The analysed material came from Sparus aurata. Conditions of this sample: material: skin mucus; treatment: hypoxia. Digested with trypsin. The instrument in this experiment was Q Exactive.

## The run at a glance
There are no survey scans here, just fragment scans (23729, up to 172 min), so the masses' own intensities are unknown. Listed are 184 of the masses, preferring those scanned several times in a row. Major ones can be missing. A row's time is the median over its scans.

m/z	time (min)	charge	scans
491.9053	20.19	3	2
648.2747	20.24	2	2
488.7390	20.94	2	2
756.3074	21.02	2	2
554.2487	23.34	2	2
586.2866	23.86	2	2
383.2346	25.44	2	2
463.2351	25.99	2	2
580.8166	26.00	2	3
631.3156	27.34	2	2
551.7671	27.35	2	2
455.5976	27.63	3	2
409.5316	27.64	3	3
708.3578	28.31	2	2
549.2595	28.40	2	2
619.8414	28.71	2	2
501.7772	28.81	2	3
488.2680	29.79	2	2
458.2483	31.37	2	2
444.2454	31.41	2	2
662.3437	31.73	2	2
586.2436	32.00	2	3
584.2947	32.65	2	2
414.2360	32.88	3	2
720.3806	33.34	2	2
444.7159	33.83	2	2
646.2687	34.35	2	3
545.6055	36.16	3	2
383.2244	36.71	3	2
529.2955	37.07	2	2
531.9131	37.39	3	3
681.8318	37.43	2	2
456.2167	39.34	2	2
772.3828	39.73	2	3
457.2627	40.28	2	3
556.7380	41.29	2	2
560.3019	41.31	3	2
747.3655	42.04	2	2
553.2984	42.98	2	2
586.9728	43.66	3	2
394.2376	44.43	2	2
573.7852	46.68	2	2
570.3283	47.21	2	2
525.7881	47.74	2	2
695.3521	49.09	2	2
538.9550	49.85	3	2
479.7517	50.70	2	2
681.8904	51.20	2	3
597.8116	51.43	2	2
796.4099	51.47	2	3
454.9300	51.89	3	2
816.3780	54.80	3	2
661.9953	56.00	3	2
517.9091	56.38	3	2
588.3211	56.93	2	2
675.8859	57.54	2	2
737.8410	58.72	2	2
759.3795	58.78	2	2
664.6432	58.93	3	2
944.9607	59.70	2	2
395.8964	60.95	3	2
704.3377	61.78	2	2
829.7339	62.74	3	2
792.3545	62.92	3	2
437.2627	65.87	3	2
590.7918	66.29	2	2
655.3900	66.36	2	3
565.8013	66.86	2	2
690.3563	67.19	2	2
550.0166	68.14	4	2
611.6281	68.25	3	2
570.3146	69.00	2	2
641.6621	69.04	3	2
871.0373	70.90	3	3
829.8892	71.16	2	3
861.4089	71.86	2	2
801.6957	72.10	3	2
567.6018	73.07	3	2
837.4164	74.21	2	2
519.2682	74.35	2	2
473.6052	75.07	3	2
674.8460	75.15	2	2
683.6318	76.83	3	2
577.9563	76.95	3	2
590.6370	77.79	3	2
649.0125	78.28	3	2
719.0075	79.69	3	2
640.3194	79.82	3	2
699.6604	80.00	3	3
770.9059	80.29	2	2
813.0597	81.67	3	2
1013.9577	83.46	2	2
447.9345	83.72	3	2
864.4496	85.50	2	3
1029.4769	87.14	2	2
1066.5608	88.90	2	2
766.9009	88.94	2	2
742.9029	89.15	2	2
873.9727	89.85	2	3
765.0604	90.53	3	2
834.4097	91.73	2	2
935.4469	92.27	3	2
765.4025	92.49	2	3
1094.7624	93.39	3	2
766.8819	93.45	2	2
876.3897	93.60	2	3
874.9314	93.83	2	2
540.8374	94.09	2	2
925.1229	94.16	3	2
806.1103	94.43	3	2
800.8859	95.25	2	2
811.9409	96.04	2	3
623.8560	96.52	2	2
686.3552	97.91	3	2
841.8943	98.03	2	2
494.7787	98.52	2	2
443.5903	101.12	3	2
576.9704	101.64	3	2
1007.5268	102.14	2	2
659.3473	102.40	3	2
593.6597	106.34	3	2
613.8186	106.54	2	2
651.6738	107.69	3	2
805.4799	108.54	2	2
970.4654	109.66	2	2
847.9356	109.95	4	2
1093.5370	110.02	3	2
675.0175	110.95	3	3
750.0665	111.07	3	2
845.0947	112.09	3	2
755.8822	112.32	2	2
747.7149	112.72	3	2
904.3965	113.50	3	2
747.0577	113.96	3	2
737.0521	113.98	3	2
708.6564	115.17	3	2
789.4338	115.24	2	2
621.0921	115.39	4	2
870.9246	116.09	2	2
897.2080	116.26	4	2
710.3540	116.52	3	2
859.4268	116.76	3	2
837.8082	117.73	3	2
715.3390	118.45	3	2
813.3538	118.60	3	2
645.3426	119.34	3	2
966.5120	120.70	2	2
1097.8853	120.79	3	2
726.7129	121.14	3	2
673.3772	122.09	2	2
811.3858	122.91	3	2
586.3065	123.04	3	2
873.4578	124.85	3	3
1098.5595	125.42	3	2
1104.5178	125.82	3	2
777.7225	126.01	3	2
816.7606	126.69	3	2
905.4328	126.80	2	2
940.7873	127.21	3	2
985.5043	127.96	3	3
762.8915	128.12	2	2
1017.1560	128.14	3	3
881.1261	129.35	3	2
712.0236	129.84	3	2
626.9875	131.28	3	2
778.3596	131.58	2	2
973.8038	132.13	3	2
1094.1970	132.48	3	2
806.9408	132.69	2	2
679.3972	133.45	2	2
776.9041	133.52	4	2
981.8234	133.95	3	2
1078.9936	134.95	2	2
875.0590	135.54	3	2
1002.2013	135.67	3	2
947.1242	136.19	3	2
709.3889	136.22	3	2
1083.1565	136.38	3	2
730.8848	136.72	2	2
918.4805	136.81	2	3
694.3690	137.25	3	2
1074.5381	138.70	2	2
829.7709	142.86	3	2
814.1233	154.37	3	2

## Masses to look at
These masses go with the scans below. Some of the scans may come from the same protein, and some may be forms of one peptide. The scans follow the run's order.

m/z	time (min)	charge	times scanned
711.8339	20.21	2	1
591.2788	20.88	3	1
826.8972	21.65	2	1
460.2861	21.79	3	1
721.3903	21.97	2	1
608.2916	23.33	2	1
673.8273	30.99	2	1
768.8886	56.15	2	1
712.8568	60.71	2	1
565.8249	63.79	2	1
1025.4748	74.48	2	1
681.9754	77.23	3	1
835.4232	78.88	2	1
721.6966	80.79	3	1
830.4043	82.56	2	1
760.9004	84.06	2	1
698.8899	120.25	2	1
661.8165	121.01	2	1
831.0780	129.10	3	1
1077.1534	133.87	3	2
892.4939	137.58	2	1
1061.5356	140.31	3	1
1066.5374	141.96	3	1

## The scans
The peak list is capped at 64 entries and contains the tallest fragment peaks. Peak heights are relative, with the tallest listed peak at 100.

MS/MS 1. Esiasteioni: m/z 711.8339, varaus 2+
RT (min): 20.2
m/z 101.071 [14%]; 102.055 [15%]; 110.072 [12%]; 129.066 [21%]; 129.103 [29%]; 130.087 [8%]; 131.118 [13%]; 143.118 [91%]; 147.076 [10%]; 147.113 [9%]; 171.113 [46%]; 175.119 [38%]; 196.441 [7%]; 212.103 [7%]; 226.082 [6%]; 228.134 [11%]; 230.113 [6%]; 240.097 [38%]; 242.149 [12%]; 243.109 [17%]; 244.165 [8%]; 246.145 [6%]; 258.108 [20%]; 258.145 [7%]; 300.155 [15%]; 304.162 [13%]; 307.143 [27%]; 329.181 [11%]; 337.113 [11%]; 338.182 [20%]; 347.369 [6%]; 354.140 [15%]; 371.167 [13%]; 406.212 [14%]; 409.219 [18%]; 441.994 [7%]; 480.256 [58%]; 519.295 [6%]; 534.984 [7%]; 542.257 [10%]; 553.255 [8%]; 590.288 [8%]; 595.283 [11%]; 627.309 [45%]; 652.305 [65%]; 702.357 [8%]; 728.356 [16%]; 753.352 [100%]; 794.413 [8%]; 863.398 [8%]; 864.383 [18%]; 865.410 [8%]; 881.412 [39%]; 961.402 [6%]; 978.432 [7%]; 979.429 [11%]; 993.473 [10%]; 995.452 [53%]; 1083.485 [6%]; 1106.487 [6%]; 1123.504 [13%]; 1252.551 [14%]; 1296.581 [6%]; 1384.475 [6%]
Fragment assignments: 101.07 (immonium Q); 102.06 (immonium E); 143.12 (a2); 171.11 (b2); 175.12 (y1); 212.10 (internal-QT-H2O); 230.11 (internal-QT); 240.10 (internal-EQ-H2O); 243.11 (internal-QN); 258.11 (internal-EQ); 300.16 (b3); 338.18 (y2); 371.17 (internal-QNQ); 409.22 (y3); 480.26 (y4); 542.26 (b5); 553.26 (y10-H2O(2+)); 595.28 (y5); 652.31 (y6); 753.35 (y7); 863.40 (y8-H2O); 864.38 (y8-NH3); 881.41 (y8); 978.43 (y9-NH3); 995.45 (y9); 1106.49 (y10-NH3); 1123.50 (y10); 1252.55 (y11)
Sequences that fit:
  AVEQNQTGDAAYR 0.99
From: Enoyl CoA hydratase domain containing 2 (ECHDC2, A0A671VB09)

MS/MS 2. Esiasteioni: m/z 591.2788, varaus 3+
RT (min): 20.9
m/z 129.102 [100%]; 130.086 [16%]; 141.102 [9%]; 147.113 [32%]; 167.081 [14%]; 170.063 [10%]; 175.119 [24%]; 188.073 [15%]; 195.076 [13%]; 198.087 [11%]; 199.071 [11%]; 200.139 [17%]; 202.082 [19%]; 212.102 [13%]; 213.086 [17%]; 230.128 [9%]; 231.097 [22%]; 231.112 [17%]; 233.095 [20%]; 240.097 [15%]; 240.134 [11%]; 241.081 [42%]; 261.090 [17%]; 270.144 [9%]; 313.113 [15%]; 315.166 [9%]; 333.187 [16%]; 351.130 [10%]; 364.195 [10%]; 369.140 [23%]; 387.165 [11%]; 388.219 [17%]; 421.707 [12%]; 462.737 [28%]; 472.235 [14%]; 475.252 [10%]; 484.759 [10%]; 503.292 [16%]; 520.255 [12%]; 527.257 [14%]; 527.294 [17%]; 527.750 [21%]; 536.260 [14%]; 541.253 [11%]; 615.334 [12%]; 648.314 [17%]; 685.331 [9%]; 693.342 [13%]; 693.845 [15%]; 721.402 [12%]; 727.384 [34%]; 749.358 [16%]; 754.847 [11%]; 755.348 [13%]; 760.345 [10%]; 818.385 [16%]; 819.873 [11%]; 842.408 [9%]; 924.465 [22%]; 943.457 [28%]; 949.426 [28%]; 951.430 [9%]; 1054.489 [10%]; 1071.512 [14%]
Fragment assignments: 175.12 (y1); 231.10 (a2); 241.08 (b2-H2O); 315.17 (internal-SNI); 333.19 (y3); 364.20 (y7(2+)); 369.14 (b3-H2O); 421.71 (y8(2+)); 472.24 (y9(2+)); 503.29 (y5); 527.26 (y10-H2O(2+)); 527.75 (y10-NH3(2+)); 536.26 (y10(2+)); 693.34 (y13(2+)); 693.85 (y13(2+) 13C); 727.38 (y7); 842.41 (y8); 943.46 (y9); 1054.49 (y10-NH3); 1071.51 (y10)
Sequences that fit:
  EEQSNIQTDHSGISAR 0.99
From: Dedicator of cytokinesis 2 (DOCK2, A0A671ULI5)

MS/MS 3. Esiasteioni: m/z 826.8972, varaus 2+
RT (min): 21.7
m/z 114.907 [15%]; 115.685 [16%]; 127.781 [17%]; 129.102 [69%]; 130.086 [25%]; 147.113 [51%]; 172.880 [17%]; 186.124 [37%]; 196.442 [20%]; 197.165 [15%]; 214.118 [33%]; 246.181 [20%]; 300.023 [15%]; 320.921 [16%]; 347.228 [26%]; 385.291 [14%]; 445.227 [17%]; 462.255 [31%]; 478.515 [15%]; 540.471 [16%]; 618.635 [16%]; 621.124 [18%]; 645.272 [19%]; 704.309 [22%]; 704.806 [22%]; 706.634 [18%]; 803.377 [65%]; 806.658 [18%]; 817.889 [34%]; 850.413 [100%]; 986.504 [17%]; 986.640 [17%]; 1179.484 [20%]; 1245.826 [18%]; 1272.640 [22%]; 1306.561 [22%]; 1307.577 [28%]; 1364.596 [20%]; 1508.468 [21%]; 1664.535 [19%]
Fragment assignments: 129.10 (y1-H2O); 130.09 (y1-NH3); 147.11 (y1); 186.12 (a2); 214.12 (b2); 246.18 (y2); 347.23 (y3); 445.23 (y4-NH3); 462.26 (y4); 645.27 (b11-NH3(2+)); 704.31 (b12(2+)); 704.81 (b12(2+) 13C); 803.38 (y7); 817.89 (p-H2O(2+)); 850.41 (b7); 1306.56 (b11)
Sequences that fit:
  NVIHDRDPEDDTVK 0.90
From: Annexin (LOC115592787, A0A671XRZ8)

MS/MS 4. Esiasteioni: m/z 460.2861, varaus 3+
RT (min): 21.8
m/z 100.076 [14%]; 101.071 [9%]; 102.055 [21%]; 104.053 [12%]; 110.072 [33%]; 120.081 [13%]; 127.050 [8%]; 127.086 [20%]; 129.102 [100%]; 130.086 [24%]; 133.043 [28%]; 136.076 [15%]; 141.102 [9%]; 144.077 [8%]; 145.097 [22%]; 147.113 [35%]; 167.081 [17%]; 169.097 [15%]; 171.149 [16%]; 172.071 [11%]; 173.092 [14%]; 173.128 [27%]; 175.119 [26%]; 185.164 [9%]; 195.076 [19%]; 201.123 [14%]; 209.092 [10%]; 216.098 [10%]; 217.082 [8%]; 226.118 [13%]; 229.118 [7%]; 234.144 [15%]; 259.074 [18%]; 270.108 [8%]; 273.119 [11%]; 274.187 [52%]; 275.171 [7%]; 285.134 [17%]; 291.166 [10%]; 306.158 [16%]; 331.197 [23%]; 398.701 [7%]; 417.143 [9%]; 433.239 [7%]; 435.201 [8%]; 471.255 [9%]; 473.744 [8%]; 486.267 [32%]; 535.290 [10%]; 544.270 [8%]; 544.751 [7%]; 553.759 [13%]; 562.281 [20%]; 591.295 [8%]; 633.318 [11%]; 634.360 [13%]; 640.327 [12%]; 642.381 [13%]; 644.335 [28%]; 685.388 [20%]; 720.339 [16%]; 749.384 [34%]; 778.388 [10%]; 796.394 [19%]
Fragment assignments: 101.07 (immonium Q); 129.10 (y1-H2O); 130.09 (y1-NH3); 147.11 (y1); 234.14 (y2); 331.20 (y3); 642.38 (y6)
Sequences that fit:
  KPALAQKPTIPSK 0.90
From: Huntingtin-interacting protein 1-related protein (HIP1R, A0A671UVC0)

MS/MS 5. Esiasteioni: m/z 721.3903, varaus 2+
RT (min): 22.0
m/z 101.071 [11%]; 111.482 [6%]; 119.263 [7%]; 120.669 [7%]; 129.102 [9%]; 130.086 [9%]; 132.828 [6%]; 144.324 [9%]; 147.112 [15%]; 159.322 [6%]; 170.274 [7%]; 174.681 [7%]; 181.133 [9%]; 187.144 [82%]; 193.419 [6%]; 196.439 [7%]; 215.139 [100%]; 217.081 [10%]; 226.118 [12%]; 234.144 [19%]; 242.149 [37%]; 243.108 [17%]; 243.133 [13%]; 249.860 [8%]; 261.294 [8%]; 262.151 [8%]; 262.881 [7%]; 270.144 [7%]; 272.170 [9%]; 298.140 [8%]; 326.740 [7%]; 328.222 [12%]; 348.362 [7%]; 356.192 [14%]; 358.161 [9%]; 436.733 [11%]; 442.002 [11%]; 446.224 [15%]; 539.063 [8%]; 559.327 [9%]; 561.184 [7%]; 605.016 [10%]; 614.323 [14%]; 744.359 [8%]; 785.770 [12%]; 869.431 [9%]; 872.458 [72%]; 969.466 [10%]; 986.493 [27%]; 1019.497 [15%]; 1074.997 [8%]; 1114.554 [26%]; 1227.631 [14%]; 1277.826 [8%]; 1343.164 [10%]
Fragment assignments: 101.07 (immonium Q); 129.10 (y1-H2O); 130.09 (y1-NH3); 147.11 (y1); 187.14 (a2); 215.14 (b2); 217.08 (internal-TD); 242.15 (internal-IQ); 243.11 (internal-QN); 328.22 (b3); 356.19 (internal-IQN); 436.73 (y7(2+)); 559.33 (y4); 614.32 (y10(2+)); 872.46 (y7); 969.47 (y8-NH3); 986.49 (y8); 1114.55 (y9); 1227.63 (y10)
Sequences that fit:
  TIIQNPTDQQRK 0.99
From: Proliferation-associated 2G4, a (PA2G4, A0A671WCM6)

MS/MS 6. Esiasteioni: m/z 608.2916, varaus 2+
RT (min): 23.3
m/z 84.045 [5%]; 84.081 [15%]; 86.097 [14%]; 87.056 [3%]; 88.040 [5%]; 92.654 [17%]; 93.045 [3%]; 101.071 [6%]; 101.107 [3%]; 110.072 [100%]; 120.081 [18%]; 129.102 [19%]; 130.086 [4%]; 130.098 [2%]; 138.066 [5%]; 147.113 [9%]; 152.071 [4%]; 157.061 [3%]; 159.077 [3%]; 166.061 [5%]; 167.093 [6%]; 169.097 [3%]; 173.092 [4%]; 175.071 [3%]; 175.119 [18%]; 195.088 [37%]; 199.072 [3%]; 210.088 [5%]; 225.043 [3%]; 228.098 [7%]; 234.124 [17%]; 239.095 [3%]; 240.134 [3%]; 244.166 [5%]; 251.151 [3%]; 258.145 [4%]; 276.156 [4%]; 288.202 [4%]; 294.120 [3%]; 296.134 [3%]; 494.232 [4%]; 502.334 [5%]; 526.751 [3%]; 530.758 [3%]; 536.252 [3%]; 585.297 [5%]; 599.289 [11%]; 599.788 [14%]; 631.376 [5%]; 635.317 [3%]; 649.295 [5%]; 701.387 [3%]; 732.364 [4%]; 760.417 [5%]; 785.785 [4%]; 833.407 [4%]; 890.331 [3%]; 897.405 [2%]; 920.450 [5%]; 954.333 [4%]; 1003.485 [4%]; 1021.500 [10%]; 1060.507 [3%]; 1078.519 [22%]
Fragment assignments: 84.05 (immonium E-H2O); 86.10 (immonium L/I); 110.07 (immonium H); 159.08 (internal-GT); 167.09 (a2); 175.12 (y1); 195.09 (b2); 288.20 (y2); 296.13 (b3); 502.33 (y4); 530.76 (y9-H2O(2+)); 599.29 (p-H2O(2+)); 599.79 (p-H2O(2+) 13C); 631.38 (y5); 760.42 (y6); 920.45 (y7); 1003.49 (y8-H2O); 1021.50 (y8); 1060.51 (y9-H2O); 1078.52 (y9)
Sequences that fit:
  HGTC(cam)EETLIR 0.99
From: Annexin (LOC115592787, A0A671XRZ8)

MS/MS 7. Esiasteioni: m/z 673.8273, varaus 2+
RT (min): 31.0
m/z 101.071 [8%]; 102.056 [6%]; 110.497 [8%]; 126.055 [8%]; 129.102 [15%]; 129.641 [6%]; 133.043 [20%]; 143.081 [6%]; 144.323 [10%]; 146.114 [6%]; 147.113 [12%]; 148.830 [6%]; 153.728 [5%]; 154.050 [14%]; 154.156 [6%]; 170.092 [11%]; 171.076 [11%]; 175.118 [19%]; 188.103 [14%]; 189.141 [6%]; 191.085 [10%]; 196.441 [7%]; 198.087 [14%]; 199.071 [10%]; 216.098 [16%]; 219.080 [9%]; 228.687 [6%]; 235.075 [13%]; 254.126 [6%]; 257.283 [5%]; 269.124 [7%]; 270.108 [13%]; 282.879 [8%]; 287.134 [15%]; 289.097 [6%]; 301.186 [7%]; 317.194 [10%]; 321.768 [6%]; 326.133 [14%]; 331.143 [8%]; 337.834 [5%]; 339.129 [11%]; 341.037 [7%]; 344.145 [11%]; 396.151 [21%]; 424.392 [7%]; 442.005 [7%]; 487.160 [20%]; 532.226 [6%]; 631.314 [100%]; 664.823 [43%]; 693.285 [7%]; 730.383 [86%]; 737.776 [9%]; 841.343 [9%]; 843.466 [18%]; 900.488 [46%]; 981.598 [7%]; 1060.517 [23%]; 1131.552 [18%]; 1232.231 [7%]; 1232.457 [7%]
Fragment assignments: 101.07 (a1); 102.06 (immonium E); 133.04 (immonium C(cam)); 143.08 (internal-AA); 175.12 (y1); 188.10 (a2); 198.09 (b2-H2O); 199.07 (b2-NH3); 216.10 (b2); 269.12 (b3-H2O); 270.11 (b3-NH3); 287.13 (b3); 289.10 (internal-AC(cam)G); 317.19 (y3); 331.14 (internal-C(cam)GL); 487.16 (b5-NH3); 631.31 (y6); 664.82 (p-H2O(2+)); 730.38 (y7); 843.47 (y8); 900.49 (y9); 1060.52 (y10); 1131.55 (y11)
Sequences that fit:
  QSAC(cam)GLVGQEAAR 0.99
From: RuvB-like helicase (RUVBL1, A0A671W2D9)

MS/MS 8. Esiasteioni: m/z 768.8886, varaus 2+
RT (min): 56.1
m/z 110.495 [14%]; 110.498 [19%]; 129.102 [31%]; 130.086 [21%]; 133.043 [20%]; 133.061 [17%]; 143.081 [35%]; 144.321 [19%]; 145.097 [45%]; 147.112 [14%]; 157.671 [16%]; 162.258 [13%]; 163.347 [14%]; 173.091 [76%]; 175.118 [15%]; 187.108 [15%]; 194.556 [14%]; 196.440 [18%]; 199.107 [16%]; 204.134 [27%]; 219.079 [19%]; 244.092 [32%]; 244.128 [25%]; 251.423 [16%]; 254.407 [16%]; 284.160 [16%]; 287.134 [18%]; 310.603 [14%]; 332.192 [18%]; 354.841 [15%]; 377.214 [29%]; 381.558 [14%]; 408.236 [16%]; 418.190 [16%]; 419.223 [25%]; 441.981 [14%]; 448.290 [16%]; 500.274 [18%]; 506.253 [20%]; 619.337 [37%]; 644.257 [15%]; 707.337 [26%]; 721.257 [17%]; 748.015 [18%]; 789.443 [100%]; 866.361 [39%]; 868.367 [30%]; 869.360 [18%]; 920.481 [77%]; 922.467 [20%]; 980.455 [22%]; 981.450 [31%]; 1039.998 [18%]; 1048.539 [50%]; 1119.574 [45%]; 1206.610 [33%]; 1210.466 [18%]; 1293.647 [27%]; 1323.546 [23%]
Fragment assignments: 143.08 (internal-AA); 145.10 (a2); 173.09 (b2); 175.12 (y1); 244.13 (b3); 287.13 (internal-SAQ); 377.21 (y3); 418.19 (b5); 506.25 (y4); 619.34 (y5); 789.44 (y7); 920.48 (y8); 1048.54 (y9); 1119.57 (y10); 1206.61 (y11); 1293.65 (y12)
Sequences that fit:
  TAASSAQMGLIETTR 0.99
From: Enoyl CoA hydratase domain containing 2 (ECHDC2, A0A671VB09)

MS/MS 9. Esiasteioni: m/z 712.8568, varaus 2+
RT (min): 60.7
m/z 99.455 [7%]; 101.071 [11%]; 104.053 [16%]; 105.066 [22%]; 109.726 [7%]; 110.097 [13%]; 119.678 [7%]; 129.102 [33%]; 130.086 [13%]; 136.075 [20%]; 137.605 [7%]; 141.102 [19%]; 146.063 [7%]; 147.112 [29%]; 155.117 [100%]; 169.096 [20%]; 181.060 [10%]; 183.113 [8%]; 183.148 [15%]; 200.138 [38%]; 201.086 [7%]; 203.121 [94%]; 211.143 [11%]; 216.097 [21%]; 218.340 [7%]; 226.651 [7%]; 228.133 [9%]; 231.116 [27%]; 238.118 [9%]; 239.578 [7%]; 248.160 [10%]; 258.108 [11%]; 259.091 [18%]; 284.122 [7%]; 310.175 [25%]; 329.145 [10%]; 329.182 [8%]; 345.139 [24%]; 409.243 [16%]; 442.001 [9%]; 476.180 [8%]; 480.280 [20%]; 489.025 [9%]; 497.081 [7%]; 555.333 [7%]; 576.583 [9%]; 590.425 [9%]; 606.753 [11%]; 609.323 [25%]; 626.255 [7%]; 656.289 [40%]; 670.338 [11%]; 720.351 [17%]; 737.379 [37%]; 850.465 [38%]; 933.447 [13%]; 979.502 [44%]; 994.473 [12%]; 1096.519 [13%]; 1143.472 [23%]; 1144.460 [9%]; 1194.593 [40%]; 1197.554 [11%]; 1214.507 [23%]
Fragment assignments: 101.07 (immonium Q); 104.05 (immonium M); 129.10 (y1-H2O); 130.09 (y1-NH3); 136.08 (immonium Y); 147.11 (y1); 203.12 (a2); 231.12 (b2); 310.18 (y2); 329.15 (internal-QEA); 345.14 (internal-SQE); 409.24 (y3); 476.18 (internal-MSQE); 480.28 (y4); 609.32 (y5); 720.35 (y6-NH3); 737.38 (y6); 850.47 (y7); 979.50 (y8); 1194.59 (y10)
Sequences that fit:
  VMSQEIQEAVYK 0.99
From: Cytoplasmic dynein 1 heavy chain 1 (DYNC1H1, A0A671V6I0)

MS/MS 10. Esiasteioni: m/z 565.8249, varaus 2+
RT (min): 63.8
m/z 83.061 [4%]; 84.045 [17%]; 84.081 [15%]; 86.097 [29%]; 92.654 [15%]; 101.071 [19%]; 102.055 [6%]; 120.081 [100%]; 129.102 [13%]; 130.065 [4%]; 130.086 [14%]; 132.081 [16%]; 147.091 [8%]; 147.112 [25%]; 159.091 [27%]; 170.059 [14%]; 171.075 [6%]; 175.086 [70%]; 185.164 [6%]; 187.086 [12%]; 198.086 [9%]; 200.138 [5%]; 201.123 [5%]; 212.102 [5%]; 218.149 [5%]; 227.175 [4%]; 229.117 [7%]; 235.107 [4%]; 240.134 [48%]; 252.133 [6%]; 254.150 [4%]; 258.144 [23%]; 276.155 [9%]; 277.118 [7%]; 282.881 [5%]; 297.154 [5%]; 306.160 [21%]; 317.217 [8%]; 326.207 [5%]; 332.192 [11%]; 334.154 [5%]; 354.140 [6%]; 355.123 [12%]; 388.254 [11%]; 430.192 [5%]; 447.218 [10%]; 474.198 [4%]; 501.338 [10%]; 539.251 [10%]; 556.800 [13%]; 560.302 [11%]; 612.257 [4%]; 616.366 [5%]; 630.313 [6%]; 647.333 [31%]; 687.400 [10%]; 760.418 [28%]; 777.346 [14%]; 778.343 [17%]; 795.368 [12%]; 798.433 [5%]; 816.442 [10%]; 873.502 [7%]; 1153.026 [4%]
Fragment assignments: 84.08 (immonium K-NH3); 86.10 (immonium L/I); 129.10 (y1-H2O); 130.09 (y1-NH3); 147.11 (y1); 200.14 (y2-H2O); 201.12 (y2-NH3); 218.15 (y2); 240.13 (b3-H2O); 258.14 (b3); 332.19 (y3); 430.19 (y4-NH3); 447.22 (y4); 560.30 (y5); 630.31 (y6-NH3); 647.33 (y6); 760.42 (y7); 873.50 (y8)
Sequences that fit:
  GTVLLSIDNAK 0.99
From: Keratin, type I cytoskeletal 13-like (LOC115576003, A0A671WE89) (or a close relative)

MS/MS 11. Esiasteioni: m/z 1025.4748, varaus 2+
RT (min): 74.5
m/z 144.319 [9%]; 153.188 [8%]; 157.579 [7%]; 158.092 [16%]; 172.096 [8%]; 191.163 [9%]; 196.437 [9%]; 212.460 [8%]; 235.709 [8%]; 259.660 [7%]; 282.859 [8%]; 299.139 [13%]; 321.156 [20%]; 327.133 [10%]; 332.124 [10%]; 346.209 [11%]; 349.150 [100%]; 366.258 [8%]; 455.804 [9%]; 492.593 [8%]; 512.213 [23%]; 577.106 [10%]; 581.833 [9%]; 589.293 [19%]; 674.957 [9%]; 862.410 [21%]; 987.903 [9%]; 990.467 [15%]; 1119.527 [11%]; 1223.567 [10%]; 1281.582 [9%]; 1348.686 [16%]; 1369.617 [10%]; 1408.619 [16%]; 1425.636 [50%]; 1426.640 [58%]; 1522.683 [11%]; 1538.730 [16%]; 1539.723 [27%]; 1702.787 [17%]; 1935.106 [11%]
Fragment assignments: 158.09 (a2); 299.14 (internal-YY-CO); 321.16 (a3); 327.13 (internal-YY); 332.12 (b3-NH3); 346.21 (y3); 349.15 (b3); 512.21 (b4); 589.29 (y5); 862.41 (y7); 990.47 (y8); 1281.58 (y10); 1408.62 (y12-NH3); 1425.64 (y12); 1426.64 (y12 13C); 1538.73 (y13); 1539.72 (y13 13C)
Sequences that fit:
  NAYYIGSYQQC(cam)INEAQK 0.99
From: Coatomer subunit epsilon (COPE, A0A671YRG1)

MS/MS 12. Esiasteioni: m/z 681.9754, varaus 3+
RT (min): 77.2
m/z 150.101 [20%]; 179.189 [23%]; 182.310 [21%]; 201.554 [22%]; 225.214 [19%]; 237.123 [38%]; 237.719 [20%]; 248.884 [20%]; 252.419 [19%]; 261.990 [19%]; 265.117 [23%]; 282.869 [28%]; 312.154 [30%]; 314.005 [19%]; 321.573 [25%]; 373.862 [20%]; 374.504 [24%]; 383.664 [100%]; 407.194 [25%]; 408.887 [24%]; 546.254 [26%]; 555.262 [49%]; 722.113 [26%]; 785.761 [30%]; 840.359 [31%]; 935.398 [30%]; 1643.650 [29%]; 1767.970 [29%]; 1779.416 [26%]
Fragment assignments: -
Sequences that fit: unassigned

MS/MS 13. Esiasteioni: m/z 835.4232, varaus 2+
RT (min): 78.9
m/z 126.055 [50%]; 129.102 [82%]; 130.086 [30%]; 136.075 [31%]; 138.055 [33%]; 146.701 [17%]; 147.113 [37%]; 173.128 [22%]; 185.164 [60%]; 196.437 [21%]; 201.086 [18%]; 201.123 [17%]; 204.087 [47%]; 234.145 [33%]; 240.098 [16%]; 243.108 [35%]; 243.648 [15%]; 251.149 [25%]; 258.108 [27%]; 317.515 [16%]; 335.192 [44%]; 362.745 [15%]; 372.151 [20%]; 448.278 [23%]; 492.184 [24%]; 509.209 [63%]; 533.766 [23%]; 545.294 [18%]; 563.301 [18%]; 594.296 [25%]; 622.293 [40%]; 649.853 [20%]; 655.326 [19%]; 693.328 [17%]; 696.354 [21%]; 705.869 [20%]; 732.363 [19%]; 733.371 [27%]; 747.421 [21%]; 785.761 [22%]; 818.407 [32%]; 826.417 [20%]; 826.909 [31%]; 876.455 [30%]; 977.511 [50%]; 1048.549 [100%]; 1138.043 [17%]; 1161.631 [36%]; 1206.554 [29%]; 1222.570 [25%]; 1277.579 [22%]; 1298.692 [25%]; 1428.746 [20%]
Fragment assignments: 129.10 (y1-H2O); 130.09 (y1-NH3); 147.11 (y1); 234.15 (y2); 240.10 (internal-QE-H2O); 243.11 (b2); 251.15 (internal-HL); 258.11 (internal-QE); 335.19 (y3); 372.15 (b3); 448.28 (y4); 492.18 (b4-NH3); 509.21 (b4); 545.29 (y5-H2O); 563.30 (y5); 594.30 (a5); 622.29 (b5); 649.85 (y12(2+)); 693.33 (b6); 747.42 (y7); 826.42 (p-H2O(2+)); 826.91 (p-NH3(2+)); 876.46 (y8); 977.51 (y9); 1048.55 (y10); 1161.63 (y11); 1222.57 (b11); 1298.69 (y12)
Sequences that fit:
  NQEHLATELADLTSK 0.99
From: Moesin a (MSN, A0A671WQX7)

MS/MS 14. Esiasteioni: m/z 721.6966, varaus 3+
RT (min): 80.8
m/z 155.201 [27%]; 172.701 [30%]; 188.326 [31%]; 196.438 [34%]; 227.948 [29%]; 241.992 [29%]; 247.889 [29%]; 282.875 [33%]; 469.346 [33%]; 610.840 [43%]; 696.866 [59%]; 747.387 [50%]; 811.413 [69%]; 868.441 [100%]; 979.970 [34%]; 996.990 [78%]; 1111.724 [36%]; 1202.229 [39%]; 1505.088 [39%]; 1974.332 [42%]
Fragment assignments: 610.84 (y11(2+)); 696.87 (y13(2+)); 747.39 (y14(2+)); 811.41 (y15(2+)); 868.44 (y16(2+)); 996.99 (y18(2+))
Sequences that fit:
  AVEQNQTGDAAYREALSLAR 0.90
From: Enoyl CoA hydratase domain containing 2 (ECHDC2, A0A671VB09)

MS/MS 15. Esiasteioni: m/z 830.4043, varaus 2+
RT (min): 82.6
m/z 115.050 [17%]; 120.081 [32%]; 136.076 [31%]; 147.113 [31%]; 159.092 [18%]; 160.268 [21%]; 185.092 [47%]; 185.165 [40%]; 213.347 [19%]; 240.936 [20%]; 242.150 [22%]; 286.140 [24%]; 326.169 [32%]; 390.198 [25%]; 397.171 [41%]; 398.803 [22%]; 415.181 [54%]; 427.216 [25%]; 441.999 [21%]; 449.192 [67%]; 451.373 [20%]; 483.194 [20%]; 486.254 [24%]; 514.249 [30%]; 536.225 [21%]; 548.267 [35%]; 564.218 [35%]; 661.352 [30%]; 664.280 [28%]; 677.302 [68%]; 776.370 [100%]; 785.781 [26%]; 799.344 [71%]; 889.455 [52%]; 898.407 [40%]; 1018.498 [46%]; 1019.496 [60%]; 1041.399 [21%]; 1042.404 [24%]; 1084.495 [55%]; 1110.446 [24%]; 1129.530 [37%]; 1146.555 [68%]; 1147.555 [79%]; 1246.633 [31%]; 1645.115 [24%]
Fragment assignments: 185.09 (b2); 286.14 (b3); 397.17 (b4-H2O); 415.18 (b4); 427.22 (internal-PTEV); 449.19 (y3); 486.25 (a5); 514.25 (b5); 564.22 (y4); 677.30 (y5); 776.37 (y6); 889.46 (y7); 1018.50 (y8); 1129.53 (y9-NH3); 1146.56 (y9); 1147.56 (y9 13C)
Sequences that fit:
  SPTEVQELVLDNC(cam)R 0.99
From: Acidic leucine-rich nuclear phosphoprotein 32 family member (LOC115590221, A0A671UQS4)

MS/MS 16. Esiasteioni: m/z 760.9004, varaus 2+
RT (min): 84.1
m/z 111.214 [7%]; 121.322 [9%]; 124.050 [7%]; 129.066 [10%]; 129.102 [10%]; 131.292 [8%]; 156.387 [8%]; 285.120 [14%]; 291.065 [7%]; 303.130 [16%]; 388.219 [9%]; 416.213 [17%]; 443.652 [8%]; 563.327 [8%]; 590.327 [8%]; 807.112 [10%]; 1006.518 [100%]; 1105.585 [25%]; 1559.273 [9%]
Fragment assignments: 285.12 (b3-H2O); 303.13 (b3); 388.22 (a4); 416.21 (b4); 1006.52 (y8); 1105.59 (y9)
Sequences that fit:
  SSQIVPEYTVELR 0.90
From: Rho GTPase activating protein 27, like (arhgap27l, A0A671WHQ9)

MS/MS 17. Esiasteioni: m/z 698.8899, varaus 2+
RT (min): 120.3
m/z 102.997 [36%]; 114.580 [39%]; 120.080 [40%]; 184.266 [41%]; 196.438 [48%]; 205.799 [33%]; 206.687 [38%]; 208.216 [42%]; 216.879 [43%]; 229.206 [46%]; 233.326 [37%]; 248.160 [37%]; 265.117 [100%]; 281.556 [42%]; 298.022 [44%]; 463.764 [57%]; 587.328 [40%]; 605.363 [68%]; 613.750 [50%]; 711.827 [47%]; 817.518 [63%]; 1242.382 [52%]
Fragment assignments: 120.08 (immonium F); 248.16 (y2); 265.12 (a2); 605.36 (y5); 817.52 (y7)
Sequences that fit:
  EYTSVVLPFITK 0.90
From: N-lysine methyltransferase SETD6 (SETD6, A0A671VJ88)

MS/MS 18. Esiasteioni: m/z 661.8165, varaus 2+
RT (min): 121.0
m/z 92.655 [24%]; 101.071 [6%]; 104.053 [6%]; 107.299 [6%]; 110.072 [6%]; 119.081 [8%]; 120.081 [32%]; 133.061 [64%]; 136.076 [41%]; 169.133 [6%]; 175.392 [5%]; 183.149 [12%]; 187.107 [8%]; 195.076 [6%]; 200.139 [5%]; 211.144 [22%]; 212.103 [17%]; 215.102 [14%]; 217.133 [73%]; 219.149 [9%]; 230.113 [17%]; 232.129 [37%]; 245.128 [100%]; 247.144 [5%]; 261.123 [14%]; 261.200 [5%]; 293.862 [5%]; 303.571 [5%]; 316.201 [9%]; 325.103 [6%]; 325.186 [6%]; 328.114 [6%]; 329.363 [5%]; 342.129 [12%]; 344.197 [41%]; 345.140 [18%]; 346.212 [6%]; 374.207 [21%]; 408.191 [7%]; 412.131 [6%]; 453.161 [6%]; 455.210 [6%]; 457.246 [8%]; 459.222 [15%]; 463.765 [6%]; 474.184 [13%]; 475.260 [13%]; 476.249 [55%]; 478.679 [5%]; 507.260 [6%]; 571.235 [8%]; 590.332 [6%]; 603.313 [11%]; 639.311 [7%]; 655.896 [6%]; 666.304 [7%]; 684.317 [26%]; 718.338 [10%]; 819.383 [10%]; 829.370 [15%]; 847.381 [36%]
Fragment assignments: 101.07 (immonium Q); 120.08 (immonium F); 133.06 (y1); 136.08 (immonium Y); 183.15 (internal-PL-CO); 211.14 (internal-PL); 212.10 (b2-H2O); 215.10 (y2-NH3); 217.13 (internal-PF-CO); 219.15 (internal-FV-CO); 230.11 (b2); 232.13 (y2); 245.13 (internal-PF); 247.14 (internal-FV); 261.12 (internal-YP); 328.11 (b3-NH3); 342.13 (internal-DEP); 344.20 (internal-PFV); 345.14 (b3); 374.21 (internal-PLY); 408.19 (internal-YPF); 455.21 (internal-DEPL); 459.22 (y4-NH3); 474.18 (b4); 476.25 (y4); 507.26 (internal-YPFV); 571.24 (b5); 639.31 (y5); 666.30 (b6-H2O); 684.32 (b6); 819.38 (a7); 829.37 (b7-H2O); 847.38 (b7)
Sequences that fit:
  TQDEPLYPFVN 0.99
From: Cystatin-B (LOC115570103, A0A671W695)

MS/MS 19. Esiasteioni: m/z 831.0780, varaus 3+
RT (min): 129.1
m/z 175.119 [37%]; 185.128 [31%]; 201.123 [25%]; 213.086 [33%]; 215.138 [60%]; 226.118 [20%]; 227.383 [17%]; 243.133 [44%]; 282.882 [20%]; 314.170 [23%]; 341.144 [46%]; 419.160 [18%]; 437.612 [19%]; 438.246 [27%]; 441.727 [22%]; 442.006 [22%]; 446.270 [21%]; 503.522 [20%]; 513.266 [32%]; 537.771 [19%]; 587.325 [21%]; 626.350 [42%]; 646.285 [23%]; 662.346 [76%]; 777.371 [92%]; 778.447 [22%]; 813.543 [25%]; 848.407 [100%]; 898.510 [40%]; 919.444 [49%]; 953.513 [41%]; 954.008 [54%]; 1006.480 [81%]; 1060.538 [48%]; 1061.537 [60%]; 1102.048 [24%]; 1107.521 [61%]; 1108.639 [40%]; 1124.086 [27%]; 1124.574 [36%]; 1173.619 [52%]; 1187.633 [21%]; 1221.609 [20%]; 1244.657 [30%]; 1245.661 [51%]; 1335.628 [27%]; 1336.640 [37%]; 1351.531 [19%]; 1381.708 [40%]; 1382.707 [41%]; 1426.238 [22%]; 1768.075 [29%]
Fragment assignments: 175.12 (y1); 185.13 (b2); 314.17 (b3); 446.27 (y4); 513.27 (b6); 626.35 (b7); 662.35 (y6); 777.37 (y7); 778.45 (b9-H2O); 848.41 (y8); 919.44 (y9); 1006.48 (y10); 1107.52 (y11); 1335.63 (y13); 1336.64 (y13 13C)
Sequences that fit:
  ALEAGALLGC(cam)SIDITSAADSEAVTR 0.90
From: calpain-2 (U5YQL7)

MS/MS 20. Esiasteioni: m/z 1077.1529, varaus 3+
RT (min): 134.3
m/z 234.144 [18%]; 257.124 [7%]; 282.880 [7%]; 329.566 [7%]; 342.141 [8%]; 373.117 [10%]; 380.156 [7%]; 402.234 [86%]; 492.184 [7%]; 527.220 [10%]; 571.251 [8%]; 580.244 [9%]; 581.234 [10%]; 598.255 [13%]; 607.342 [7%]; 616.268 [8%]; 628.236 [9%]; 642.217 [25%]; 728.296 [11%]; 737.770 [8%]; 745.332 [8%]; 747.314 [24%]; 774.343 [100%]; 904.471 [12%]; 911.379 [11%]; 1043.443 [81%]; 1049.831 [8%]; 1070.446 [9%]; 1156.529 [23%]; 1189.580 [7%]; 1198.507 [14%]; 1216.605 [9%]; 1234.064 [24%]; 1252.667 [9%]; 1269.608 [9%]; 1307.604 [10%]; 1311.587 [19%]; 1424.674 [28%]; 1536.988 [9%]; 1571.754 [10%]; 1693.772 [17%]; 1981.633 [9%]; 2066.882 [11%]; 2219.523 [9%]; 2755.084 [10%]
Fragment assignments: -
Sequences that fit: none found

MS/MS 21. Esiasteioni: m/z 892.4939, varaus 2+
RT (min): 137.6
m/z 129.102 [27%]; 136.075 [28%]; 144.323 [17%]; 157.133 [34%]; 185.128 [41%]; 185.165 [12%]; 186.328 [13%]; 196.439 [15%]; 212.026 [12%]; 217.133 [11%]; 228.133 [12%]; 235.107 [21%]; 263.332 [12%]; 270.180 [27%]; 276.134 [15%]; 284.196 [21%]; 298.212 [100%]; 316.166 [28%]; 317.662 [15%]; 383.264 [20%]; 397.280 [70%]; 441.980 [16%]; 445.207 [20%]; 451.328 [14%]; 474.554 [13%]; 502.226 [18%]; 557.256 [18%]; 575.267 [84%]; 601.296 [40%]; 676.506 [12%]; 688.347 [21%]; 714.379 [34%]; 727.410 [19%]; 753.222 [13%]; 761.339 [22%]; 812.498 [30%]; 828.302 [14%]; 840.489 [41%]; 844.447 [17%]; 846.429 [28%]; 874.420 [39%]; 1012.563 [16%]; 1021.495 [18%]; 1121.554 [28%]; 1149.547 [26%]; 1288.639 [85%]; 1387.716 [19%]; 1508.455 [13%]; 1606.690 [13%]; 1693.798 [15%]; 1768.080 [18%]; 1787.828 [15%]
Fragment assignments: 129.10 (y1-H2O); 157.13 (a2); 185.13 (b2); 270.18 (internal-GVI); 298.21 (b3); 316.17 (internal-PFA); 397.28 (b4); 445.21 (internal-PFAE); 502.23 (internal-PFAEG); 557.26 (y5-H2O); 575.27 (y5); 601.30 (internal-PFAEGV); 688.35 (y6); 844.45 (y8); 1288.64 (y12); 1387.72 (y13)
Sequences that fit:
  ALIVVPFAEGVIPDESK 0.90
From: Serine and arginine rich splicing factor 11 (SRSF11, A0A671Z3N8)

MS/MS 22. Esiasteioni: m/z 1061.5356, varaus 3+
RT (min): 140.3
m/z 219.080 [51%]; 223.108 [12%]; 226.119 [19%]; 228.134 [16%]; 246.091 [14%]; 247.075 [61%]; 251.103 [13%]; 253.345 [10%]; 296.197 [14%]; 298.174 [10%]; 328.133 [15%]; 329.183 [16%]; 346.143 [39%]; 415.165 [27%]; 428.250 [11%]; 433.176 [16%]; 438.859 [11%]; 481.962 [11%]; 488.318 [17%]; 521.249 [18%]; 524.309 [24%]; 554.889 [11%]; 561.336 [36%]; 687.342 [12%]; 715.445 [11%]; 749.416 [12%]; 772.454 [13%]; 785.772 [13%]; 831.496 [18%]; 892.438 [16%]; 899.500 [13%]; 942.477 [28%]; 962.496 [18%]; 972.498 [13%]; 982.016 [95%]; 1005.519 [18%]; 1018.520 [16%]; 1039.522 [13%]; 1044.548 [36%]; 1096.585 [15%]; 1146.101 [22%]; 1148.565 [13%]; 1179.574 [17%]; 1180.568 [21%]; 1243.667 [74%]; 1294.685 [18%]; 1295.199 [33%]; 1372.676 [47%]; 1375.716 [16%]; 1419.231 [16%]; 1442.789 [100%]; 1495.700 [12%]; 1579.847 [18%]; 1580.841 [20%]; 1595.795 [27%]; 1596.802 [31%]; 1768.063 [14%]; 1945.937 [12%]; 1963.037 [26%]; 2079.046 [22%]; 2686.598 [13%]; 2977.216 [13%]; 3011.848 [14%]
Fragment assignments: 219.08 (a2); 223.11 (internal-SY-CO); 228.13 (internal-NL); 247.08 (b2); 251.10 (internal-SY); 296.20 (internal-PVV); 298.17 (internal-TPV); 328.13 (b3-H2O); 346.14 (b3); 415.17 (b4-H2O); 433.18 (b4); 521.25 (internal-PNTAH); 524.31 (internal-PVVLD); 561.34 (y5); 892.44 (y8); 982.02 (y18(2+)); 1005.52 (y9); 1039.52 (y19(2+)); 1146.10 (b21(2+)); 1243.67 (y23(2+)); 1375.72 (y25(2+)); 1419.23 (y26(2+)); 1442.79 (y13); 1579.85 (y14); 1580.84 (y14 13C); 1963.04 (y18)
Sequences that fit:
  DMVSYTPVVLDPNTAHPNLILSEDLSSVR 0.90
From: a variant or close relative of Tripartite motif containing 35-12 (A0A671XGQ8)

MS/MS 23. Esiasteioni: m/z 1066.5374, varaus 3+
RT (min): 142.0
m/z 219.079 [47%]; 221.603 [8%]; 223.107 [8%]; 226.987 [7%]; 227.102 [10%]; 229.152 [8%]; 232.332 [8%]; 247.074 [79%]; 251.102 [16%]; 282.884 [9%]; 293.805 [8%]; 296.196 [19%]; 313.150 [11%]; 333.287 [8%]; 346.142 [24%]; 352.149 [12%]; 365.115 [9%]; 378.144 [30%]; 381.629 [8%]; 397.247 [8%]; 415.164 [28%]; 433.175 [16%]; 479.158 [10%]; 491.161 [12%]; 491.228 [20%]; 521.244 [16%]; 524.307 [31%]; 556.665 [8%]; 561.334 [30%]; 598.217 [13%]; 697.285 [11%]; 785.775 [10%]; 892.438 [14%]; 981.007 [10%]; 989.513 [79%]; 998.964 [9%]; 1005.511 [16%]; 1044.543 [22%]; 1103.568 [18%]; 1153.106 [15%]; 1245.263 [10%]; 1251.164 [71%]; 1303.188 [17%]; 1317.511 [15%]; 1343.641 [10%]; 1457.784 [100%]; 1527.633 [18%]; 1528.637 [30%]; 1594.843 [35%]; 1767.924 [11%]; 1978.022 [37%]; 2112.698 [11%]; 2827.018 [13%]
Fragment assignments: 219.08 (a2); 223.11 (internal-SY-CO); 227.10 (internal-PE); 247.07 (b2); 251.10 (internal-SY); 296.20 (internal-PVV); 313.15 (internal-PNT); 346.14 (b3); 352.15 (internal-SYT); 397.25 (internal-TPVV); 415.16 (b4-H2O); 433.18 (b4); 521.24 (internal-PNTAH); 524.31 (internal-PVVLD); 561.33 (y5); 697.29 (b6); 892.44 (y8); 981.01 (y18-NH3(2+)); 989.51 (y18(2+)); 1005.51 (y9); 1103.57 (y20(2+)); 1153.11 (y21(2+)); 1251.16 (y23(2+)); 1457.78 (y13); 1594.84 (y14); 1978.02 (y18)
Sequences that fit:
  DMVSYTPVVLDPNTAHPELILSEDLSSVR 0.90
From: a variant or close relative of Tripartite motif containing 35-12 (A0A671XGQ8)

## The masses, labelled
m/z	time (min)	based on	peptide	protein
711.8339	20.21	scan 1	AVEQNQTGDAAYR	ECHDC2
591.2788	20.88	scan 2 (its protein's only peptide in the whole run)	EEQSNIQTDHSGISAR	DOCK2 (rests on one peptide)
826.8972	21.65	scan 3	NVIHDRDPEDDTVK	Annexin (A0A671XRZ8)
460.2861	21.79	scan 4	KPALAQKPTIPSK	HIP1R
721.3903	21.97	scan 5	TIIQNPTDQQRK	PA2G4
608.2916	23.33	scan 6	HGTC(cam)EETLIR	Annexin (A0A671XRZ8)
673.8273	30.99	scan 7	QSAC(cam)GLVGQEAAR	RUVBL1
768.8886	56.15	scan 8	TAASSAQMGLIETTR	ECHDC2
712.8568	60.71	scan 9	VMSQEIQEAVYK	DYNC1H1
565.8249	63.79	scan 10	GTVLLSIDNAK	Keratin, type I cytoskeletal 13-like (A0A671WE89) (or a close relative)
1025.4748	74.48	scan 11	NAYYIGSYQQC(cam)INEAQK	COPE
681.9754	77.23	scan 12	unknown	-
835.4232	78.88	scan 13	NQEHLATELADLTSK	MSN
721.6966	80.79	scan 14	AVEQNQTGDAAYREALSLAR	ECHDC2
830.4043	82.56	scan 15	SPTEVQELVLDNC(cam)R	Acidic leucine-rich nuclear phosphoprotein 32 family member (A0A671UQS4)
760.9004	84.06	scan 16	SSQIVPEYTVELR	arhgap27l
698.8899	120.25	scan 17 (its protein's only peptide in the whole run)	EYTSVVLPFITK	SETD6 (rests on one peptide)
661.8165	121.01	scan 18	TQDEPLYPFVN	Cystatin-B (A0A671W695)
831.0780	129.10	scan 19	ALEAGALLGC(cam)SIDITSAADSEAVTR	calpain-2 (U5YQL7)
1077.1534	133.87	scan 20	unknown	-
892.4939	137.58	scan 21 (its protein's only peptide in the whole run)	ALIVVPFAEGVIPDESK	SRSF11 (rests on one peptide)
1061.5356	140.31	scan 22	DMVSYTPVVLDPNTAHPNLILSEDLSSVR	a variant or close relative of Tripartite motif containing 35-12 (A0A671XGQ8)
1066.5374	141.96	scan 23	DMVSYTPVVLDPNTAHPELILSEDLSSVR	a variant or close relative of Tripartite motif containing 35-12 (A0A671XGQ8)

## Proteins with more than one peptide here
- Scans 1, 8 and 14: 3 peptides of Enoyl CoA hydratase domain containing 2 (ECHDC2, A0A671VB09). These scans cover residues 192-206 and 251-270 of its 333 residues.
- Scans 3 and 6: 2 peptides of Annexin (LOC115592787, A0A671XRZ8). These scans cover residues 10-23 and 289-298 of its 346 residues.
- Scans 22 and 23: 2 peptides of Tripartite motif containing 35-12 (A0A671XGQ8) or of its close relatives.